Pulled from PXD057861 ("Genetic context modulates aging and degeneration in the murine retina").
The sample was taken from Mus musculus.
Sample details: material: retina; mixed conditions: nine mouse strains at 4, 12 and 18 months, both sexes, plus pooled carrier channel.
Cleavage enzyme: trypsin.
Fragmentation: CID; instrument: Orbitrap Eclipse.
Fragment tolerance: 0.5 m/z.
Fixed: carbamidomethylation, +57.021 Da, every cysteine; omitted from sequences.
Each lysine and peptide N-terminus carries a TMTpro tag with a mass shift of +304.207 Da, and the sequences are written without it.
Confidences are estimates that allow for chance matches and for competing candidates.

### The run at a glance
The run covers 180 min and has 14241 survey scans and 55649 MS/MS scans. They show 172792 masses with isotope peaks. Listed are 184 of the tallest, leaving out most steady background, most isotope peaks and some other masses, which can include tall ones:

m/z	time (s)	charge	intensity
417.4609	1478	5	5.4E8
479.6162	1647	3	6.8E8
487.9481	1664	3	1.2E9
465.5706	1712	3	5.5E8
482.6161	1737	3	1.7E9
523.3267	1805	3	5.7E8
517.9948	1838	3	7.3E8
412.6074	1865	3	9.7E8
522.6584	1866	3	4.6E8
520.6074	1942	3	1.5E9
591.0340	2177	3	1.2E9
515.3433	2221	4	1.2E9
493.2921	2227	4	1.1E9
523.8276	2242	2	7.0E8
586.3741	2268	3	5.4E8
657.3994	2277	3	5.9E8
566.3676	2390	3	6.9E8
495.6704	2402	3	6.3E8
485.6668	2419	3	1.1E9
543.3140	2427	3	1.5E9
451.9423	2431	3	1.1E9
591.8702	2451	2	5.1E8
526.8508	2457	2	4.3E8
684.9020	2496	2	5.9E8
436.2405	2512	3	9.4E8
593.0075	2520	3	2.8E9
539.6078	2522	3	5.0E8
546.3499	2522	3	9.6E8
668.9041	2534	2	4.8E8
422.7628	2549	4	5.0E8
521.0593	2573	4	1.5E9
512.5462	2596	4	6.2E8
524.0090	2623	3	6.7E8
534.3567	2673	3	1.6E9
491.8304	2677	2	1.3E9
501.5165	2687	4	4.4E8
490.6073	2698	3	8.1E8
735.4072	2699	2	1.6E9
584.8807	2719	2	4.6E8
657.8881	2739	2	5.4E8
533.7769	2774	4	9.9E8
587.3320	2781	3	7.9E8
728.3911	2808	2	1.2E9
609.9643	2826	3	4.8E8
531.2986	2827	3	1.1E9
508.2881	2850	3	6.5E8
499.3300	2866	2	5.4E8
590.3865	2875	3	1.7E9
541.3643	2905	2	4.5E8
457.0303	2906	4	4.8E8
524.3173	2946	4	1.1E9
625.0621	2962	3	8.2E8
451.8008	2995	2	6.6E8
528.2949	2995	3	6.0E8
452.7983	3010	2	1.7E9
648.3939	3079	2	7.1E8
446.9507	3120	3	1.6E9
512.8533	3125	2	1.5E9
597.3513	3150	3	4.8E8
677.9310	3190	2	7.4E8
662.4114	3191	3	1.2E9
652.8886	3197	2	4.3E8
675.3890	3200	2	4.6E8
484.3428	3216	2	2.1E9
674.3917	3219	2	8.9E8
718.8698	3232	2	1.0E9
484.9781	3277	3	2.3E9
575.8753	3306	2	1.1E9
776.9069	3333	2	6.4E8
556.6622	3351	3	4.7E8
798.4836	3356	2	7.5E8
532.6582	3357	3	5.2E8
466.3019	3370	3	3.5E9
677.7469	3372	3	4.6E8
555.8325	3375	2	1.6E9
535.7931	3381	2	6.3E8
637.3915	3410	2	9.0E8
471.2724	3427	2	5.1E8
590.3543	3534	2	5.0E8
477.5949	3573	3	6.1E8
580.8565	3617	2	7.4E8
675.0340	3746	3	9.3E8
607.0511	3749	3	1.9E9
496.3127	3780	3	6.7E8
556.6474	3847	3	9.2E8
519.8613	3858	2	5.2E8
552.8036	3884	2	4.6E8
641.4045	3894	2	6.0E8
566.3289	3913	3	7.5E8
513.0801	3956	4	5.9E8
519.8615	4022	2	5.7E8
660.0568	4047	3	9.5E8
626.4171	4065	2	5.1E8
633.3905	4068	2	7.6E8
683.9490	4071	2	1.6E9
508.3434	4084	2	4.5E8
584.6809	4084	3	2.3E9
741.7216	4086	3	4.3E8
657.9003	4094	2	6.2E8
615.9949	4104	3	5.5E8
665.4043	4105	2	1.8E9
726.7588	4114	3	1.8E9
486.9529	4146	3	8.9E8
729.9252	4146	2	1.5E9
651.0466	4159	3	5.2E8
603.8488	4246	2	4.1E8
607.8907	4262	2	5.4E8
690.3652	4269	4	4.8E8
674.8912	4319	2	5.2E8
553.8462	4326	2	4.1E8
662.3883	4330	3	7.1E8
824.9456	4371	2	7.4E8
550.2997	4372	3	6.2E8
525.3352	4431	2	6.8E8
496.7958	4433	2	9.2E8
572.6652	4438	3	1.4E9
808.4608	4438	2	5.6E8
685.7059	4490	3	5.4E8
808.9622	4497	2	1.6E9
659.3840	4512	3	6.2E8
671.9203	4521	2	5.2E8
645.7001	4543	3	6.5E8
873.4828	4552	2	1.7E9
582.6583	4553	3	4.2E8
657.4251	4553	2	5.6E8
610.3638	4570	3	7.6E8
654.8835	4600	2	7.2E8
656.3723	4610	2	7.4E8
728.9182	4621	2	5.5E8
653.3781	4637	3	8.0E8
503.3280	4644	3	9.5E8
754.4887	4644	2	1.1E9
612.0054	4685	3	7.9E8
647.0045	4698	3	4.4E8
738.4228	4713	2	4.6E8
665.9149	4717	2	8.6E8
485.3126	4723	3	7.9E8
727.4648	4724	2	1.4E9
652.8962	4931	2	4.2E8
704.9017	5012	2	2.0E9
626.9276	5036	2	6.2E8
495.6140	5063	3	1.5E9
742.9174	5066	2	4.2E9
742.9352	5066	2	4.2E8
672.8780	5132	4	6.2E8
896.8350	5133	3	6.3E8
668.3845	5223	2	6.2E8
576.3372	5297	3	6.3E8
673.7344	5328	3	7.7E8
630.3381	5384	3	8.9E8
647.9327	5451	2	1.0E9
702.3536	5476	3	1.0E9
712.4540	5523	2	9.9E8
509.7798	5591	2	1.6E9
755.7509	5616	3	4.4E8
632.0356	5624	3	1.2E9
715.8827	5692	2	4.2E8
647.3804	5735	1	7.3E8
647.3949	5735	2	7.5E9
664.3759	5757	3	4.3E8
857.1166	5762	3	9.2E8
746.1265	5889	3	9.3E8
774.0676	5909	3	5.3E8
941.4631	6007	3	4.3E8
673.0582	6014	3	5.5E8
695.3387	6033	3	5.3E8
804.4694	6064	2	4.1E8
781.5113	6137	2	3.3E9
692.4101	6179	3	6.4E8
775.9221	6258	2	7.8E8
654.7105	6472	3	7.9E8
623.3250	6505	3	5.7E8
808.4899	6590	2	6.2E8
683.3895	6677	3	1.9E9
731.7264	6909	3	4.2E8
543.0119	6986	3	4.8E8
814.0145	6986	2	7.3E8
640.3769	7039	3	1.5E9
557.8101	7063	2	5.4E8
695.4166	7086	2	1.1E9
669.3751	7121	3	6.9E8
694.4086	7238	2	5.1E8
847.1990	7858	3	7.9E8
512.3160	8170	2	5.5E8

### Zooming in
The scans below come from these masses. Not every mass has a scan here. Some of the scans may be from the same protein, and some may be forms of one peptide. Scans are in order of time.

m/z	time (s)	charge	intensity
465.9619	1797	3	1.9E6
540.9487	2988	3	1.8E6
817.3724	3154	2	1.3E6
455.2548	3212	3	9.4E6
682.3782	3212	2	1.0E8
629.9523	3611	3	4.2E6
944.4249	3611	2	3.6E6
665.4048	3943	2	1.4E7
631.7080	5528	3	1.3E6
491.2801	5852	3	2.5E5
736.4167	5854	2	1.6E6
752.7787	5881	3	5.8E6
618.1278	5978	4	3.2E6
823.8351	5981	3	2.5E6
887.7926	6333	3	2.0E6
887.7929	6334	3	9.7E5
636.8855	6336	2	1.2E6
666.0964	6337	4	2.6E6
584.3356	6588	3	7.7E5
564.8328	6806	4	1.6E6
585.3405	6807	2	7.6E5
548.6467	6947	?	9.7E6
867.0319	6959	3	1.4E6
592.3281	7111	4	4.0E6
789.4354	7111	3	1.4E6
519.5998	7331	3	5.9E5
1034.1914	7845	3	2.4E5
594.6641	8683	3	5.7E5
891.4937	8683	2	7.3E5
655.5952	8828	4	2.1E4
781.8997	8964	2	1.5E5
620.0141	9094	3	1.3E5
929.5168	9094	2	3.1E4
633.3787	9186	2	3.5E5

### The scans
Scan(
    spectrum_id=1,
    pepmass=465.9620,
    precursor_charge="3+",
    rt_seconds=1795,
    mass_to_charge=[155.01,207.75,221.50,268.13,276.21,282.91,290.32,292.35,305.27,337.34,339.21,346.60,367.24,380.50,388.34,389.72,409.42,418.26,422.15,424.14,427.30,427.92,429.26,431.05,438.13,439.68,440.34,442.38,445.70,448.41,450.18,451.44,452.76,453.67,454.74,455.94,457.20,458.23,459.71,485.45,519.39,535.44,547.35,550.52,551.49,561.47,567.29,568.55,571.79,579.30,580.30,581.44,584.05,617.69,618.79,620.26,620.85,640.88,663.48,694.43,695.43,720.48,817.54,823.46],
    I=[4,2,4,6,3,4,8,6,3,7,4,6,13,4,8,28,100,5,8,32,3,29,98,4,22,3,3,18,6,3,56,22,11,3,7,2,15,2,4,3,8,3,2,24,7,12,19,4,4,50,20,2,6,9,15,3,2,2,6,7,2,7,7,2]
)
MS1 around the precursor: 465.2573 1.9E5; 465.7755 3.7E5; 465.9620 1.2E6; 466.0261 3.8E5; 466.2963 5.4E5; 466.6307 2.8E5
Potential peptides: {"HHPGIVK": "99%"}
Fragment ions: 409.42 (y5^2+); 579.30 (b2); 424.14 (b5^2+); 550.52 (y2); 451.44 (y1); 580.30 (b2 isotope); 442.38 (b1); 367.24 (b4^2+); 561.47 (b2-H2O); 817.54 (y5); 720.48 (y4); 663.48 (y3)

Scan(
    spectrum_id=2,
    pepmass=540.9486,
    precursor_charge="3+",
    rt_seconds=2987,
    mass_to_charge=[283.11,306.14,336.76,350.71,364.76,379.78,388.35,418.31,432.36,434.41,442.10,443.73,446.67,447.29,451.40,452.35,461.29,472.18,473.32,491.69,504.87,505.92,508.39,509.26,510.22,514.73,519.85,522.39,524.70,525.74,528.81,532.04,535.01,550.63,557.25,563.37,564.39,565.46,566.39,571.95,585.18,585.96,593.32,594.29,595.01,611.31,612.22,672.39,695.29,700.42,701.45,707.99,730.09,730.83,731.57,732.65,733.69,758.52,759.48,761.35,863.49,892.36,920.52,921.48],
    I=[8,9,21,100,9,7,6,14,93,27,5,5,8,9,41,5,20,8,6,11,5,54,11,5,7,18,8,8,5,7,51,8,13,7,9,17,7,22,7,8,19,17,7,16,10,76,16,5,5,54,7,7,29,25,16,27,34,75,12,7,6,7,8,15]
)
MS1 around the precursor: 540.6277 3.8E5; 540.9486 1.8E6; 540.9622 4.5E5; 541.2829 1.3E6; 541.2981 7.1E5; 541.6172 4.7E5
Potential peptides: {"EEHYFCK": "99%"}
Fragment ions: 350.71 (b3^2+); 432.36 (b4^2+); 611.31 (y2); 758.52 (y3); 700.42 (b3); 505.92 (b5^2+); 451.40 (y1); 434.41 (b1); 461.29 (y4^2+); 563.37 (b2); 594.29 (y6^2+ or y2-NH3); 612.22 (y2 isotope); 921.48 (y4); 535.01 (parent-H2O^3+); 759.48 (y3 isotope); 701.45 (b3 isotope); 379.78 (y3^2+); 564.39 (b2 isotope); 863.49 (b4); 672.39 (a3); 452.35 (y1 isotope)

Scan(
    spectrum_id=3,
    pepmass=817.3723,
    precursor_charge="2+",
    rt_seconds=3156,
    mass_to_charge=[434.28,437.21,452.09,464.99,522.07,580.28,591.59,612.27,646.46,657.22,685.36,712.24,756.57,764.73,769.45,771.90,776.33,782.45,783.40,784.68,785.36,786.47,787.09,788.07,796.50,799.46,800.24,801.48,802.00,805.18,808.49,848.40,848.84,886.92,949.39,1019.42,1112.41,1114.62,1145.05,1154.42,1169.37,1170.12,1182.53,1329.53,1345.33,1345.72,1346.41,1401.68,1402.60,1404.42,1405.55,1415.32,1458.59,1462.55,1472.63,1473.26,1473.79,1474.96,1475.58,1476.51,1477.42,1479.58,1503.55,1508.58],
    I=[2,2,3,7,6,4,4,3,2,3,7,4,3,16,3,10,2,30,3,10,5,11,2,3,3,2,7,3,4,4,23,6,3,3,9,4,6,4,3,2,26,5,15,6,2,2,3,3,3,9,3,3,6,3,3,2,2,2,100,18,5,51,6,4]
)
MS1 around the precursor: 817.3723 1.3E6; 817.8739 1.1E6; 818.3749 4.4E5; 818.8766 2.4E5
Potential peptides: {"CGYYGNYYGGR": "99%"}
Fragment ions: 1169.37 (y10); 808.49 (parent-H2O^2+); 1182.53 (b7); 786.47 (y7); 949.39 (y8); 685.36 (b3); 1112.41 (y9); 848.40 (b4); 1019.42 (b6); 712.24 (y6-NH3); 452.09 (y4); 657.22 (a3); 434.28 (y4-H2O); 437.21 (a1); 1345.72 (b8)

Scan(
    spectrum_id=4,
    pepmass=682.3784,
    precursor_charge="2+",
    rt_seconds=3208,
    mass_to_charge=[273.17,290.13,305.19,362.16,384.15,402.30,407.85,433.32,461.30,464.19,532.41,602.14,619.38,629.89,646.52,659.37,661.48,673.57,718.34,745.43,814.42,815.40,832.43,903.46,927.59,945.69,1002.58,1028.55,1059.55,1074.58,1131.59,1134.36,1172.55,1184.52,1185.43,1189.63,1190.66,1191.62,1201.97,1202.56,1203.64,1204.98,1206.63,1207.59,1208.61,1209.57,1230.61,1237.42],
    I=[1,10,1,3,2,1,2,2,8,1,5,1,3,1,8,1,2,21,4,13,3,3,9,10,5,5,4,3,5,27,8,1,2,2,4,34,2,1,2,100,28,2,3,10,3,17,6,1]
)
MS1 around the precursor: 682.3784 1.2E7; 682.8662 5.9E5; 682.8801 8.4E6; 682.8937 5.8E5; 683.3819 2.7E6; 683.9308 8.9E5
Potential peptides: {"GVANVSIEDR": "99%"}
Fragment ions: 1189.63 (b9); 1074.58 (b8); 673.57 (parent-H2O^2+); 745.43 (b5); 290.13 (y2); 903.46 (y8); 832.43 (y7); 646.52 (b4); 461.30 (b2); 945.69 (b7); 927.59 (b7-H2O); 1002.58 (y9); 718.34 (y6); 619.38 (y5); 362.16 (b1); 433.32 (a2); 1172.55 (b9-NH3); 1190.66 (b9 isotope)

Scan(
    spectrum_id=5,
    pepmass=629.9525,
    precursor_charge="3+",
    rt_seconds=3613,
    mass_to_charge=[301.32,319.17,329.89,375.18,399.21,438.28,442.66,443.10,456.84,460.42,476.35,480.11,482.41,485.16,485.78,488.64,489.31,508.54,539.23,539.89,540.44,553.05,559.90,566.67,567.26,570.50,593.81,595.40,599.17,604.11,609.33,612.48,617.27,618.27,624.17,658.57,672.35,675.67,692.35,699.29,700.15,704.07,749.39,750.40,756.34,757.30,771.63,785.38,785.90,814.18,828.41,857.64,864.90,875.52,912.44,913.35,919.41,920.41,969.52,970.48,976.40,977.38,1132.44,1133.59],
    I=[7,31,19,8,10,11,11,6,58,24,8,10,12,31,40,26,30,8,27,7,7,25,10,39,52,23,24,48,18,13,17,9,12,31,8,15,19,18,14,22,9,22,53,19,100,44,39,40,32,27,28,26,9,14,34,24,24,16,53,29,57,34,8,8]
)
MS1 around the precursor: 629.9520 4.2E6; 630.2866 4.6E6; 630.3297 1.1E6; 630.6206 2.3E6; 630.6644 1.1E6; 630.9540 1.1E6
Potential peptides: {"GLGCGYGYGCGYGSR": "99%"}
Fragment ions: 756.34 (y7); 976.40 (y9); 969.52 (b7); 749.39 (b5); 567.26 (b8^2+); 595.40 (b9^2+); 757.30 (y7 isotope); 785.38 (b12^2+); 977.38 (y9 isotope); 912.44 (b6); 485.16 (b7^2+); 319.17 (y3); 970.48 (b7 isotope); 814.18 (b13^2+); 539.23 (y5); 488.64 (y9^2+); 857.64 (b14^2+); 460.42 (y8^2+); 913.35 (b6 isotope); 919.41 (y8); 570.50 (y10^2+); 699.29 (y6); 704.07 (b11^2+); 750.40 (b5 isotope); 920.41 (y8 isotope); 692.35 (b4); 700.15 (y6 isotope); 1132.44 (b8); 476.35 (b7-H2O^2+); 624.17 (parent-H2O^3+); 375.18 (b5^2+)

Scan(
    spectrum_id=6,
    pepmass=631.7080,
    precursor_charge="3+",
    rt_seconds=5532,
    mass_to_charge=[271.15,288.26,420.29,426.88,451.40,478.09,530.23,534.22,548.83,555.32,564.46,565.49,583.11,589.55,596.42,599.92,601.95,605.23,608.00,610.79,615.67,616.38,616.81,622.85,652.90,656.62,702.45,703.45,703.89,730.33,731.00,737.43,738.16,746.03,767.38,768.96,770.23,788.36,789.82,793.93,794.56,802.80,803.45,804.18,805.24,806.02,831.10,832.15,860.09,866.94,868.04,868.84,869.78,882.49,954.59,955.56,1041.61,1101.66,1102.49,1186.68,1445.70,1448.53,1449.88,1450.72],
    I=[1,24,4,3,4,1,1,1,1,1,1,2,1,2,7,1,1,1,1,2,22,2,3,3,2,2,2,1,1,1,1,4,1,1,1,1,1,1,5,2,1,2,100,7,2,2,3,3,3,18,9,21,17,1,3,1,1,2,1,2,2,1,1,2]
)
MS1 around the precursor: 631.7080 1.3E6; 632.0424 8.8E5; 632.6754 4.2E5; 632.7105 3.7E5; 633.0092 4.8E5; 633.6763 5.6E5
Potential peptides: {"DKPLELWDIR": "95%"}
Fragment ions: 803.45 (b8^2+); 288.26 (y2); 596.42 (b5^2+); 420.29 (b1); 860.09 (b9^2+); 426.88 (b2^2+); 702.45 (y5); 589.55 (y4); 652.90 (b6^2+); 1041.61 (y8); 703.45 (y5 isotope)

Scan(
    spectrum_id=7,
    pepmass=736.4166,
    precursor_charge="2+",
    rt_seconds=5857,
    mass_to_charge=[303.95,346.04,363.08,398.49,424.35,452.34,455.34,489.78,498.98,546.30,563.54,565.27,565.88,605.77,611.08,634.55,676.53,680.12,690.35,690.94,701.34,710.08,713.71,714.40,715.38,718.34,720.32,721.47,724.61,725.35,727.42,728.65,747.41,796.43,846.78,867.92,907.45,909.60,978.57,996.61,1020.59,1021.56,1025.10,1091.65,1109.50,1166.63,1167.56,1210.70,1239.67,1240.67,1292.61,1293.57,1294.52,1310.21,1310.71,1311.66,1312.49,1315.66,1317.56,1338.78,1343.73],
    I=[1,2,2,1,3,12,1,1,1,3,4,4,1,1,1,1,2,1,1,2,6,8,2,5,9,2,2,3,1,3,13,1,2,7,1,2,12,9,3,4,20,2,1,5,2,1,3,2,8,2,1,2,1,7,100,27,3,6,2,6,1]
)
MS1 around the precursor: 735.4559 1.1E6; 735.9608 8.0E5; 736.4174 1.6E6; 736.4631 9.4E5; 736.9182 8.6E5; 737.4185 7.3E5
Potential peptides: {"FICALSITSR": "99%"}
Fragment ions: 1020.59 (y9); 727.42 (parent-H2O^2+); 907.45 (y8); 452.34 (b1); 909.60 (b5); 796.43 (b4); 1091.65 (b7-H2O); 996.61 (b6); 565.27 (b2); 978.57 (b6-H2O); 725.35 (b3); 424.35 (a1); 546.30 (y5-NH3); 1210.70 (b8); 747.41 (y7); 676.53 (y6); 1021.56 (y9 isotope)

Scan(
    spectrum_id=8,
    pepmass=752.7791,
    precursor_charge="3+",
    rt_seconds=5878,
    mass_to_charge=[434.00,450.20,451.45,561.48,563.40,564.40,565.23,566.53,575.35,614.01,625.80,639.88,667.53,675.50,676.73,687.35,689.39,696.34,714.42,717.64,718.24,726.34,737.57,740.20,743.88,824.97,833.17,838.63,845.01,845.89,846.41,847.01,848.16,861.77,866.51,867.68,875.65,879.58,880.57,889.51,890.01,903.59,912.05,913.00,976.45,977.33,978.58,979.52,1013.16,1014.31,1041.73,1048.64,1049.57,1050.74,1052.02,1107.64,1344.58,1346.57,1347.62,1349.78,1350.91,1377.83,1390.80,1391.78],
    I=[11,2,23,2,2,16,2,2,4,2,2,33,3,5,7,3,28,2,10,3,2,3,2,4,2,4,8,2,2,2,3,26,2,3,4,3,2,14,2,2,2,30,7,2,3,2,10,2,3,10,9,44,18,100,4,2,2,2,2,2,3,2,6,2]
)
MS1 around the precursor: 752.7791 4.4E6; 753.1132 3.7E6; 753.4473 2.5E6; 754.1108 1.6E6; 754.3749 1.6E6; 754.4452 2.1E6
Potential peptides: {"EKPWEVEWLK": "98%"}
Fragment ions: 639.88 (b5^2+); 903.59 (b9^2+); 689.39 (b6^2+); 847.01 (b8^2+); 451.45 (y1); 564.40 (y2); 879.58 (y4); 434.00 (b2^2+); 978.58 (y5); 912.05 (y9^2+); 1390.80 (y8); 866.51 (b2); 575.35 (b4^2+); 880.57 (y4 isotope); 1107.64 (y6); 1377.83 (b6); 979.52 (y5 isotope); 1391.78 (y8 isotope); 565.23 (y2 isotope)

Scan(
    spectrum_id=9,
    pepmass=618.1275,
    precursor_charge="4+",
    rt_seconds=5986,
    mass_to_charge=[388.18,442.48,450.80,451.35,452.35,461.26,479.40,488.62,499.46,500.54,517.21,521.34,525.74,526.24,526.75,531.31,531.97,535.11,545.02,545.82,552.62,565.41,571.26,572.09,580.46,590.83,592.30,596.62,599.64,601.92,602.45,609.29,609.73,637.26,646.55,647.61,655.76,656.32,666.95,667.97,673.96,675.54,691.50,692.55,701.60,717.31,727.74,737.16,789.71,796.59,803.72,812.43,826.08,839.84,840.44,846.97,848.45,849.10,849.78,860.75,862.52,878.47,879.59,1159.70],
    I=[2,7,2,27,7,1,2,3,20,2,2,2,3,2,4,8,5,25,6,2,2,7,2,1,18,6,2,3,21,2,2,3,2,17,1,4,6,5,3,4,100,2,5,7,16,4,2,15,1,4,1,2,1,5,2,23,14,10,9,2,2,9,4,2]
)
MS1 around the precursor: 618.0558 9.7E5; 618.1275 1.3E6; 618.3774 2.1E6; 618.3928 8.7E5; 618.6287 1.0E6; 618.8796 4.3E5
Potential peptides: {"LFPDTPLALEANKK": "99%"}
Fragment ions: 673.96 (b13^3+); 451.35 (y1); 535.11 (y4^2+); 846.97 (y10^2+); 599.64 (y5^2+); 499.46 (y3^2+ or y8^3+); 580.46 (b8^2+); 637.26 (b9^2+); 701.60 (b10^2+); 737.16 (b11^2+); 878.47 (b5); 442.48 (y2^2+); 565.41 (b2); 452.35 (y1 isotope); 545.02 (b7^2+); 691.50 (y7^2+); 879.59 (b5 isotope); 796.59 (y9^2+); 1159.70 (b8)

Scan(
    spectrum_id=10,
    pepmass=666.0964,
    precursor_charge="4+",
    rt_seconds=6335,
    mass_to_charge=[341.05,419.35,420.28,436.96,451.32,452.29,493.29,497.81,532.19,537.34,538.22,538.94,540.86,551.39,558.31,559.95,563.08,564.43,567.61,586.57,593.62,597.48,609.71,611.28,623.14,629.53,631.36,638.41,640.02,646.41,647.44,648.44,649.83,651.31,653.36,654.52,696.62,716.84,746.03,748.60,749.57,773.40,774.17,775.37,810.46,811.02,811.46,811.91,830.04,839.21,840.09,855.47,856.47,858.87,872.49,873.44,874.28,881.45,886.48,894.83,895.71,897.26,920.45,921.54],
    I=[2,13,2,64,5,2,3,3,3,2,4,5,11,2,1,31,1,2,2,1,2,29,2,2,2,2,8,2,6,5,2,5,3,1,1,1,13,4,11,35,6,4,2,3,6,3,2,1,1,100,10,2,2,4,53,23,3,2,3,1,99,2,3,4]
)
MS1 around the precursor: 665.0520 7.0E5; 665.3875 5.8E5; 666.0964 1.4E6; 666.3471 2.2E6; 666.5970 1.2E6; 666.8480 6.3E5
Potential peptides: {"FEAHPNDLYVEGLPENIPFR": "99%"}
Fragment ions: 839.21 (b12^2+); 895.71 (b13^2+); 436.96 (y7^2+); 872.49 (y7); 873.44 (y7 isotope); 419.35 (y3); 696.62 (b9^2+); 746.03 (b10^2+); 810.46 (b11^2+); 646.41 (y5); 886.48 (b5); 775.37 (y6); 647.44 (y5 isotope); 420.28 (y3 isotope)

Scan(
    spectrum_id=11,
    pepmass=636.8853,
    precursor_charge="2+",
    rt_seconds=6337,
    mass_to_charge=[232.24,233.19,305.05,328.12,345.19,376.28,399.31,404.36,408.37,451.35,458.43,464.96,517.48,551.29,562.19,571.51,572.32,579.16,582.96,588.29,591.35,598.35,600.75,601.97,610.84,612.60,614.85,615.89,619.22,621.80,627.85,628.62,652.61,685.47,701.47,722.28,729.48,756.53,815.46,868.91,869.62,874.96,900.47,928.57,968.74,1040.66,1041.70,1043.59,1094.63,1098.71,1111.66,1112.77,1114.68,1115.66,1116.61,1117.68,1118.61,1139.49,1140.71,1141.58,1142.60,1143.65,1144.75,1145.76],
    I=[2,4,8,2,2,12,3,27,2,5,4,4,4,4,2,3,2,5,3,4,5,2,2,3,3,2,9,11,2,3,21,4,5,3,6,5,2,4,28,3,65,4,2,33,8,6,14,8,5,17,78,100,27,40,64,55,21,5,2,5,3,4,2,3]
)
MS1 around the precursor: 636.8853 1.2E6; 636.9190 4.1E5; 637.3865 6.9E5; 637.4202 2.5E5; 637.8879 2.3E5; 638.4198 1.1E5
Potential peptides: {"VFTYLIGR": "99%"}
Fragment ions: 869.62 (y7); 928.57 (b5); 815.46 (b4); 404.36 (b1); 627.85 (parent-H2O^2+); 1098.71 (b7); 1041.70 (b6); 376.28 (a1); 458.43 (y4); 232.24 (y2); 345.19 (y3)

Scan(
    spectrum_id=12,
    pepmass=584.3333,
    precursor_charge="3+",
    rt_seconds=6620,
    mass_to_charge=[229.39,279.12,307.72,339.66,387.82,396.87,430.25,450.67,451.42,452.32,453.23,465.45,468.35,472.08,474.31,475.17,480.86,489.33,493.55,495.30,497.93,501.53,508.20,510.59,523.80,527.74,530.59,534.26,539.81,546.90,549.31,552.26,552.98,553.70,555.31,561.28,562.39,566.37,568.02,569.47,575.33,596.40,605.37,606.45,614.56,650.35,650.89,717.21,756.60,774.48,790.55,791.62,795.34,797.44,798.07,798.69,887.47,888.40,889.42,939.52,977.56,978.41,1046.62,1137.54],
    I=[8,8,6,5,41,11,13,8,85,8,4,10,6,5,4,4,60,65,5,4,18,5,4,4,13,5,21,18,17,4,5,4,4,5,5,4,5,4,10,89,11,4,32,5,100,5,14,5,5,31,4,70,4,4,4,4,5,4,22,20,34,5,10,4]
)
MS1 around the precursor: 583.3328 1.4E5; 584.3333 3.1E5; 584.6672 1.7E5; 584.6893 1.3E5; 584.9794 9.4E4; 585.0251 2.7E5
Potential peptides: {"YLPLWCYK": "99%"}
Fragment ions: 614.56 (y2); 569.47 (b6^2+); 451.42 (y1); 791.62 (b4); 489.33 (b5^2+); 480.86 (y4^2+); 977.56 (b5); 774.48 (y3); 650.89 (b7^2+); 452.32 (y1 isotope); 468.35 (b1); 978.41 (b5 isotope); 596.40 (y2-H2O)

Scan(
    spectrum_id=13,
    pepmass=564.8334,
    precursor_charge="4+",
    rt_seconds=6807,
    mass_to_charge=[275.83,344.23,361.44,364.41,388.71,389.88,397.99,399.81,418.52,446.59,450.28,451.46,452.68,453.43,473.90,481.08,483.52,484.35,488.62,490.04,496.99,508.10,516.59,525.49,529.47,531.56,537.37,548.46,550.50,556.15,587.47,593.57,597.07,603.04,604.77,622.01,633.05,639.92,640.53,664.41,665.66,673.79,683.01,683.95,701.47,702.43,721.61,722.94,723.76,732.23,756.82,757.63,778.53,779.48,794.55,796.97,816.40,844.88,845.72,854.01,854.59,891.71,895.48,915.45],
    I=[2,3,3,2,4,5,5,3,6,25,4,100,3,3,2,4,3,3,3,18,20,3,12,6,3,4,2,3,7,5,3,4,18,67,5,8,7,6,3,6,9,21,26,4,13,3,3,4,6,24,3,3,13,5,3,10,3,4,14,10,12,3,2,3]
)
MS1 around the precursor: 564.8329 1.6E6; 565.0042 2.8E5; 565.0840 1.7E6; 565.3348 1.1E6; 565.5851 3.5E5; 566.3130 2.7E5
Potential peptides: {"IFVGGLSANTVVEDVK": "99%"}
Fragment ions: 451.46 (y1); 446.59 (b6^2+); 732.23 (b12^2+); 673.79 (b11-H2O^2+); 496.99 (y6^2+); 490.04 (b7^2+); 778.53 (b5); 516.59 (b8-H2O^2+); 854.01 (b14^2+); 665.66 (y3); 550.50 (y2); 418.52 (b1); 664.41 (b3); 779.48 (b5 isotope); 891.71 (b6); 794.55 (y4); 721.61 (b4)

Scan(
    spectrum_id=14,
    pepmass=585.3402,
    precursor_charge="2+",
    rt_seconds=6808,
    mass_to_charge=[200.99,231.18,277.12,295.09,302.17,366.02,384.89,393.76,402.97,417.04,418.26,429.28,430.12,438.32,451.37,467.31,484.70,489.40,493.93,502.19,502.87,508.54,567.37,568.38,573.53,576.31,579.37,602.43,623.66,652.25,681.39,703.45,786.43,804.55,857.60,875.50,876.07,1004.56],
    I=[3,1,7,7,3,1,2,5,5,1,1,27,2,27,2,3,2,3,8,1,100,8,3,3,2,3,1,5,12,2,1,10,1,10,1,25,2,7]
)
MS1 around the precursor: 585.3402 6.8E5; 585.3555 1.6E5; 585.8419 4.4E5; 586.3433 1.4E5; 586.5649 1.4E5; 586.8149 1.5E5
Potential peptides: {"LALTTAEF": "99%"}
Fragment ions: 875.50 (b6); 804.55 (b5); 703.45 (b4); 277.12 (y2-H2O); 1004.56 (b7); 295.09 (y2); 602.43 (b3); 576.31 (parent-H2O^2+); 467.31 (y4); 489.40 (b2); 418.26 (b1)

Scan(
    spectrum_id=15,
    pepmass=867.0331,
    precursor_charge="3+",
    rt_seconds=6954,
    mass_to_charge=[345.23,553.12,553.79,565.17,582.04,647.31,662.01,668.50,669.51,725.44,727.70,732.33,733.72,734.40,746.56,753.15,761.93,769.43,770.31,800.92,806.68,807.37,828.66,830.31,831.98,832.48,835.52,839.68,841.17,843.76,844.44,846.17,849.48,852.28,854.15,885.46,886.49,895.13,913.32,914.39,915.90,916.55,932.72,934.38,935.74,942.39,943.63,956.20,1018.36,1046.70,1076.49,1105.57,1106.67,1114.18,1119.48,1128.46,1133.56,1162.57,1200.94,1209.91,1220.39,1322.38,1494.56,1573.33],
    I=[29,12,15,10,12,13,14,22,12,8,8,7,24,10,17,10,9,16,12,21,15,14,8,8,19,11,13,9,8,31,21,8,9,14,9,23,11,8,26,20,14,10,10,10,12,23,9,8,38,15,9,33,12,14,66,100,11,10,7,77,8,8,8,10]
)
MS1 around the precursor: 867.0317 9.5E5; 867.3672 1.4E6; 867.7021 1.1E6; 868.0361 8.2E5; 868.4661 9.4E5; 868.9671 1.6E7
Potential peptides: {"SLYGCGYGCGSGYGSGFGYYY": "99%"}
Fragment ions: 1128.46 (b19^2+); 1209.91 (b20^2+); 1018.36 (b17^2+); 1105.57 (b7); 843.76 (b13^2+); 345.23 (y2); 913.32 (y8); 733.72 (b11^2+); 942.39 (b6); 885.46 (b5); 668.50 (b3); 769.43 (y6); 1046.70 (b18^2+); 915.90 (b15^2+); 669.51 (b3 isotope); 1106.67 (b7 isotope); 1133.56 (y10); 886.49 (b5 isotope); 1162.57 (b8); 565.17 (y4); 1076.49 (y9); 725.44 (b4); 1220.39 (y11); 1494.56 (y14)

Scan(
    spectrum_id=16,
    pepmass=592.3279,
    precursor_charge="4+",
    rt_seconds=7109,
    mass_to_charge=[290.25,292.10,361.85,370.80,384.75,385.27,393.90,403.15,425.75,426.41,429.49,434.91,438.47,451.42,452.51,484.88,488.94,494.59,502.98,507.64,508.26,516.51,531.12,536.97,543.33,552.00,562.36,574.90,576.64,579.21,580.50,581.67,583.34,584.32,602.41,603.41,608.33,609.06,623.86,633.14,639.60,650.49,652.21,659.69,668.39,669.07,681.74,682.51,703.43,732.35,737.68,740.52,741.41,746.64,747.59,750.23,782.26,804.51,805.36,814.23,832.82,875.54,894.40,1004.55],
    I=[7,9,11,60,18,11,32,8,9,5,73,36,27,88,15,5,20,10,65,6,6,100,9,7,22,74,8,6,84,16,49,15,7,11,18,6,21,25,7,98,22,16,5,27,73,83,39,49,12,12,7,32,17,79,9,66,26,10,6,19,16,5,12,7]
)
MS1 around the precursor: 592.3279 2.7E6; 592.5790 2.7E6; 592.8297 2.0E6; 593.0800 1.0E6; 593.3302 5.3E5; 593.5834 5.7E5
Compared with scan 14, the neutral mass is about 1196.62 Da heavier. Shared peaks include that scan's b3, b4, b5, b6 and b7.
Potential peptides: {"LALTTAEFLAYQCEK": "99%"}
Fragment ions: 516.51 (y5^2+); 633.14 (b9^2+); 451.42 (y1); 576.64 (b8^2+); 746.64 (y9^2+); 552.00 (y6^2+); 668.39 (b10^2+); 750.23 (b11^2+); 502.98 (b7^2+); 370.80 (y3^2+); 580.50 (y2); 681.74 (y8^2+); 434.91 (y4^2+); 740.52 (y3); 659.69 (b10-H2O^2+); 782.26 (y10^2+); 608.33 (y7^2+); 814.23 (b12^2+); 602.41 (b3); 741.41 (y3 isotope); 832.82 (y11^2+); 452.51 (y1 isotope); 581.67 (y2 isotope); 703.43 (b4); 894.40 (b13^2+); 804.51 (b5); 562.36 (y2-H2O); 1004.55 (b7); 737.68 (y9-H2O^2+); 603.41 (b3 isotope); 805.36 (b5 isotope); 875.54 (b6)

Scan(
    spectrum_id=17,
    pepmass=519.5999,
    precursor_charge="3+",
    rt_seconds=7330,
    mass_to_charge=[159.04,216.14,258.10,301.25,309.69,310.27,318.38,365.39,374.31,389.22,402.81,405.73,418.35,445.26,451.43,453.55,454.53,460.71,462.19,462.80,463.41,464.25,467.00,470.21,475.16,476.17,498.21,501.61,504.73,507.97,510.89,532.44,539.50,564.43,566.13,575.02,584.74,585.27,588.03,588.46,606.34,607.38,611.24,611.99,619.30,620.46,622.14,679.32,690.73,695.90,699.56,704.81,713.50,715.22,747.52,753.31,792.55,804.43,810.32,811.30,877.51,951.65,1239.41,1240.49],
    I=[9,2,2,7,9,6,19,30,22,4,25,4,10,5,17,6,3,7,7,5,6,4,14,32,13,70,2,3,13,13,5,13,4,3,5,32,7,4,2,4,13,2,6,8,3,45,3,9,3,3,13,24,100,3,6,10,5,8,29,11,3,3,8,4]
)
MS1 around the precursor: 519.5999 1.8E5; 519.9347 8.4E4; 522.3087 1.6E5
Potential peptides: unknown

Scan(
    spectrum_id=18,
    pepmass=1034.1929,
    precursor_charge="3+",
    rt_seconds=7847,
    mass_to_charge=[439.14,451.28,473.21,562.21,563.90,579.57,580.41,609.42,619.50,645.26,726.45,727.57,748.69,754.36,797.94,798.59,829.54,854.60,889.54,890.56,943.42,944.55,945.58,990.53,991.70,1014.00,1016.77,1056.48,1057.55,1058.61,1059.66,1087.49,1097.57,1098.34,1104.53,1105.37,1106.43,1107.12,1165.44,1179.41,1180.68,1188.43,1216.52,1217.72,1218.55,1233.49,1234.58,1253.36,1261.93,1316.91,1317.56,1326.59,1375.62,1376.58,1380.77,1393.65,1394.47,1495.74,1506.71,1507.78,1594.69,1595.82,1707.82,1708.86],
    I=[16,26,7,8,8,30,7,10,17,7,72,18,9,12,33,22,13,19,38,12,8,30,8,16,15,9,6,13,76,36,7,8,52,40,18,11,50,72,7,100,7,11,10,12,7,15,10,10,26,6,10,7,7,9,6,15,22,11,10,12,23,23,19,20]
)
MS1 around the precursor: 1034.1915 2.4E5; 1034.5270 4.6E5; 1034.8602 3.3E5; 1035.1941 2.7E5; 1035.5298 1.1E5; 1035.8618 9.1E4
Potential peptides: {"LSNPLDICYDVLCENTYFQK": "99%"}
Fragment ions: 1057.55 (b7); 726.45 (y3); 1097.57 (b16-H2O^2+); 1106.43 (b16^2+); 889.54 (y4); 1058.61 (b7 isotope); 797.94 (b11^2+); 944.55 (b6); 451.28 (y1); 1261.93 (b18^2+); 1594.69 (b11); 1595.82 (b11 isotope); 1708.86 (b12 isotope); 1707.82 (b12); 854.60 (b12^2+); 1104.53 (y6); 727.57 (y3 isotope); 990.53 (y5); 1233.49 (y7); 1393.65 (y8); 1056.48 (b15^2+); 829.54 (b5); 890.56 (y4 isotope); 1217.72 (b8); 754.36 (y9^2+); 1188.43 (b17^2+); 1495.74 (b10); 1105.37 (y6 isotope); 609.42 (b8^2+); 1216.52 (y7-NH3); 1234.58 (y7 isotope); 1506.71 (y9); 1376.58 (y8-NH3); 748.69 (b10^2+); 1087.49 (y6-NH3); 945.58 (b6 isotope); 1218.55 (b8 isotope); 1375.62 (y8-H2O); 1380.77 (b9)

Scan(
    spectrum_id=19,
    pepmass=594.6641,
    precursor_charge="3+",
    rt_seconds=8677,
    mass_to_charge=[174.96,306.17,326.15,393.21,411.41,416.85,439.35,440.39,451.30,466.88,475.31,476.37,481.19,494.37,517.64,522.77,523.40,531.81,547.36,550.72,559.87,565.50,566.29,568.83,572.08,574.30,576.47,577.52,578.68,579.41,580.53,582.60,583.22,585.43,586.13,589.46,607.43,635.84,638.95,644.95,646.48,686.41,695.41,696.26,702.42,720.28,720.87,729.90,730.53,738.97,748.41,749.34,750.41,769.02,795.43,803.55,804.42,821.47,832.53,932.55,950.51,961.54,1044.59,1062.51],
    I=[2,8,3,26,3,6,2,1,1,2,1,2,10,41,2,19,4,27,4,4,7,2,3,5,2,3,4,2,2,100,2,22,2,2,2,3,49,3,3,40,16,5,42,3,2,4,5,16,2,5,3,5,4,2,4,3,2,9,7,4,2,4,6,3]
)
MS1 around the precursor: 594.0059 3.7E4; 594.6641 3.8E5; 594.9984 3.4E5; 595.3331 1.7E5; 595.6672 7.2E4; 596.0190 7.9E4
Potential peptides: {"LEVWETLLTSMR": "99%"}
Fragment ions: 579.41 (b7-H2O^2+); 607.43 (y5); 695.41 (b9^2+); 494.37 (y4); 644.95 (b8^2+); 531.81 (b6^2+); 393.21 (y3); 522.77 (b6-H2O^2+); 646.48 (b3); 729.90 (b10-H2O^2+); 481.19 (b5^2+); 821.47 (y7); 306.17 (y2); 832.53 (b4); 559.87 (y9-H2O^2+); 1044.59 (b6-H2O); 738.97 (b10^2+); 568.83 (y9^2+); 686.41 (b9-H2O^2+); 547.36 (b2); 932.55 (y8-H2O); 961.54 (b5); 795.43 (b11-H2O^2+); 1062.51 (b6); 411.41 (y7^2+); 950.51 (y8)

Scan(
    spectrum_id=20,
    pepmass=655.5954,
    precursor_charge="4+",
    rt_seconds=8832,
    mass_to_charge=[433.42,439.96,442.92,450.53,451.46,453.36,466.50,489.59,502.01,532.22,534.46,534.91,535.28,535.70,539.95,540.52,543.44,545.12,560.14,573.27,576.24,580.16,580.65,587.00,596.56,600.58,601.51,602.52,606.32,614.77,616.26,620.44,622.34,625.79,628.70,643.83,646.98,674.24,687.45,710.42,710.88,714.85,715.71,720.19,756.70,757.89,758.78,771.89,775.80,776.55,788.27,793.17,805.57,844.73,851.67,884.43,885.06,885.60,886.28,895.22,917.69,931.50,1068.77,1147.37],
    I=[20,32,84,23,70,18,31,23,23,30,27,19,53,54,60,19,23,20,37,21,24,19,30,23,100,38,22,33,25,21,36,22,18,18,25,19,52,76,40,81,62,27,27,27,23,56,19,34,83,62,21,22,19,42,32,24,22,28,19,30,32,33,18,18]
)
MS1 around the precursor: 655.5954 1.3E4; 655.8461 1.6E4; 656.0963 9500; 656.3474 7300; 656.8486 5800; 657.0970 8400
Potential peptides: {"VVLAEDFLDIMGQPINPQCR": "90%"}
Fragment ions: 775.80 (b11^2+); 710.42 (b10^2+); 674.24 (y5); 844.73 (y14^2+); 687.45 (b4); 600.58 (y10^2+); 560.14 (y4); 931.50 (b6); 714.85 (y12^2+); 884.43 (y7)

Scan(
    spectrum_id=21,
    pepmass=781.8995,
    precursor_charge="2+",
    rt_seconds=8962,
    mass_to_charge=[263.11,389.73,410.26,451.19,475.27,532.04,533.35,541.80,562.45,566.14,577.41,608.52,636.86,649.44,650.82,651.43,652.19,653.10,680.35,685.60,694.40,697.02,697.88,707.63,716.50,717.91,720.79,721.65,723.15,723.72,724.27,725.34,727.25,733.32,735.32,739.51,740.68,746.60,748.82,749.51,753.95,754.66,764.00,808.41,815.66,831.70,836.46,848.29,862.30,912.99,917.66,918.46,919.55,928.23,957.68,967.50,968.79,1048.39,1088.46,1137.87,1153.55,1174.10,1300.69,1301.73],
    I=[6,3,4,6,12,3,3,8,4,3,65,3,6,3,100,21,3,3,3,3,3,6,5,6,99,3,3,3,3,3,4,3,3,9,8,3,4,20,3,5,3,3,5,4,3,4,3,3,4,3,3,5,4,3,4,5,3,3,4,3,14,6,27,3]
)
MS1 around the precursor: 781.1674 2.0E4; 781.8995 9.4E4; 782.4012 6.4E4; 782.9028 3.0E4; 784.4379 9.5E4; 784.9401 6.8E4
Potential peptides: {"GLPYTMDAFML": "90%"}
Fragment ions: 1300.69 (b9); 1153.55 (b8); 475.27 (b2); 735.32 (b4); 263.11 (y2); 967.50 (b6); 1088.46 (y9); 410.26 (y3); 727.25 (y6); 1301.73 (b9 isotope); 836.46 (b5)

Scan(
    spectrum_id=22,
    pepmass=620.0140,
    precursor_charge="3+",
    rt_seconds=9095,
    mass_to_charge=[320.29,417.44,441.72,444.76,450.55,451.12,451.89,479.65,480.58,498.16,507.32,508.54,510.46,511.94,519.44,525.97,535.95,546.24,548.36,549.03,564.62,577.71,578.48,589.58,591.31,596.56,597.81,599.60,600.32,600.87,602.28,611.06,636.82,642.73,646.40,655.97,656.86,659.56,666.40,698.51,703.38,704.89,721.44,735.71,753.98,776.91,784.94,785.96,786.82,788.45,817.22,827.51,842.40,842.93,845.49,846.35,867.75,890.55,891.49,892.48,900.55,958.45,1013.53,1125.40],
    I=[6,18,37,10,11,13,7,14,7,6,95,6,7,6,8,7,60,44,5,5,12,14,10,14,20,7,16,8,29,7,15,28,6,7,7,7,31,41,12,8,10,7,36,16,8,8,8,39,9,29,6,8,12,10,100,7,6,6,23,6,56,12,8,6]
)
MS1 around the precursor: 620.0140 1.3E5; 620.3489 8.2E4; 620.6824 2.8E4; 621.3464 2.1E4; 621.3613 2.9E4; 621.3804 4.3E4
Potential peptides: {"TLFSFLGEIEELR": "99%"}
Fragment ions: 845.49 (y7); 507.32 (b6^2+); 535.95 (b7^2+); 900.55 (b5); 546.24 (y4); 659.56 (y5); 785.96 (b11^2+); 721.44 (b10^2+); 656.86 (b9^2+); 788.45 (y6); 600.32 (b8^2+); 417.44 (y3); 479.65 (y8^2+); 958.45 (y8); 666.40 (b3); 842.40 (b12^2+); 519.44 (b2); 1013.53 (b6); 776.91 (b11-H2O^2+); 846.35 (y7 isotope)

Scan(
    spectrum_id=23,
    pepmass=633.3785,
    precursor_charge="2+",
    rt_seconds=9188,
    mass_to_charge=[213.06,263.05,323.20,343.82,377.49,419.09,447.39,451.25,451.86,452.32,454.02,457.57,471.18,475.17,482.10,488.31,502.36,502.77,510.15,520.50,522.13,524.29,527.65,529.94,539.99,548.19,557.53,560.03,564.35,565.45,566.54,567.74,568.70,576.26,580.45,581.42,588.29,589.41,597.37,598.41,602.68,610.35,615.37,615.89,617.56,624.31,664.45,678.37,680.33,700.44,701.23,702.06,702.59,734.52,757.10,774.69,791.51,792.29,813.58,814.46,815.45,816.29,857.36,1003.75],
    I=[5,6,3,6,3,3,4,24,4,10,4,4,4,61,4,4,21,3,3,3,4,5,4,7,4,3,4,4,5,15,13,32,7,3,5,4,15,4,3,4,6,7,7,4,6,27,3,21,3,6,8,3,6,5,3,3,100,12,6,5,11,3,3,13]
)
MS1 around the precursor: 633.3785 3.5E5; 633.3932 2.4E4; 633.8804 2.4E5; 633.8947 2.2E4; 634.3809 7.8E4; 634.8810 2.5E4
Potential peptides: {"FLILPDML": "99%"}
Fragment ions: 791.51 (b4); 475.17 (y4); 624.31 (parent-H2O^2+); 678.37 (b3); 565.45 (b2); 588.29 (y5); 1003.75 (b6); 701.23 (y6); 263.05 (y2); 589.41 (y5 isotope); 702.06 (y6 isotope)

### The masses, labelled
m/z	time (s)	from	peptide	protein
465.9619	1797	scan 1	HHPGIVK	Aipl1
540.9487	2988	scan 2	EEHYFCK	Macrod1
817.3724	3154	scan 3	CGYYGNYYGGR	Krtap6-5 (or a close relative), a contaminant
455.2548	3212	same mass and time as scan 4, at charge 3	GVANVSIEDR	Sod1
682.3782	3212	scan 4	GVANVSIEDR	Sod1
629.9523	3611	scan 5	GLGCGYGYGCGYGSR	Krtap6-5 (or a close relative), a contaminant
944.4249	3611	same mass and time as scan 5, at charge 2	GLGCGYGYGCGYGSR	Krtap6-5 (or a close relative), a contaminant
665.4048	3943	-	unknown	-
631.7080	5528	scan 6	DKPLELWDIR	Wdr11
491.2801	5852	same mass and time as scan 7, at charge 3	FICALSITSR	Vsnl1
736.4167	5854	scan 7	FICALSITSR	Vsnl1
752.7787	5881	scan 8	EKPWEVEWLK	Aipl1
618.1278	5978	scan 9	LFPDTPLALEANKK	Ilf3
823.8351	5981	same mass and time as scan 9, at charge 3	LFPDTPLALEANKK	Ilf3
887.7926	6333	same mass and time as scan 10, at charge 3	FEAHPNDLYVEGLPENIPFR	Gtf2i
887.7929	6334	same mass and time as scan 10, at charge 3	FEAHPNDLYVEGLPENIPFR	Gtf2i
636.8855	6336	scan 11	VFTYLIGR	Cacna2d4
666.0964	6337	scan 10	FEAHPNDLYVEGLPENIPFR	Gtf2i
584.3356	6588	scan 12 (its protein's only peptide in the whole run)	YLPLWCYK	Abhd13 (rests on one peptide)
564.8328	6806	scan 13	IFVGGLSANTVVEDVK	Msi2
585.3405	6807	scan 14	LALTTAEF	Atp6v1b2 (or a close relative)
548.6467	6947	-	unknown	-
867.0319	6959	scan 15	SLYGCGYGCGSGYGSGFGYYY	Krtap6-5 (or a close relative), a contaminant
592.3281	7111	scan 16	LALTTAEFLAYQCEK	Atp6v1b2 (or a close relative)
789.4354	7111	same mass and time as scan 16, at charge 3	LALTTAEFLAYQCEK	Atp6v1b2 (or a close relative)
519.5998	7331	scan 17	unknown	-
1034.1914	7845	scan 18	LSNPLDICYDVLCENTYFQK	Wdr11
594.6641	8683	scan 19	LEVWETLLTSMR	Aipl1
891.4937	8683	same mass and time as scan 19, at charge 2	LEVWETLLTSMR	Aipl1
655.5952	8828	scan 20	VVLAEDFLDIMGQPINPQCR	Atp6v1b2
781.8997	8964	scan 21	GLPYTMDAFML	Msi2
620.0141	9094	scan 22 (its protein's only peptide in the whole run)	TLFSFLGEIEELR	Srek1 (rests on one peptide)
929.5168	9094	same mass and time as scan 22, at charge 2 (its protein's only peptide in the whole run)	TLFSFLGEIEELR	Srek1 (rests on one peptide)
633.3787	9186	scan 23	FLILPDML	Snrpd3

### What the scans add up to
- Scans 1, 8 and 19: 3 peptides of Aryl-hydrocarbon-interacting protein-like 1 (Aipl1, Q924K1). These scans cover residues 69-80, 215-224 and 259-265 of its 328 residues.
- Scans 3, 5 and 15: 3 peptides of Keratin-associated protein 6-5 (Krtap6-5, Q925H3), a common contaminant. These scans cover residues 2-12 and 43-78 of its 78 residues.
- Scans 6 and 18: 2 peptides of WD repeat-containing protein 11 (Wdr11, Q8K1X1). These scans cover residues 588-597 and 958-977 of its 1223 residues.
- Scans 13 and 21: 2 peptides of RNA-binding protein Musashi homolog 2 (Msi2, Q920Q6). These scans cover residues 112-127 and 202-212 of its 346 residues.
- Scans 14, 16 and 20: 3 peptides of V-type proton ATPase subunit B, brain isoform (Atp6v1b2, P62814). These scans cover residues 144-163 and 277-291 of its 511 residues. 2 of the peptides could also come from a close relative.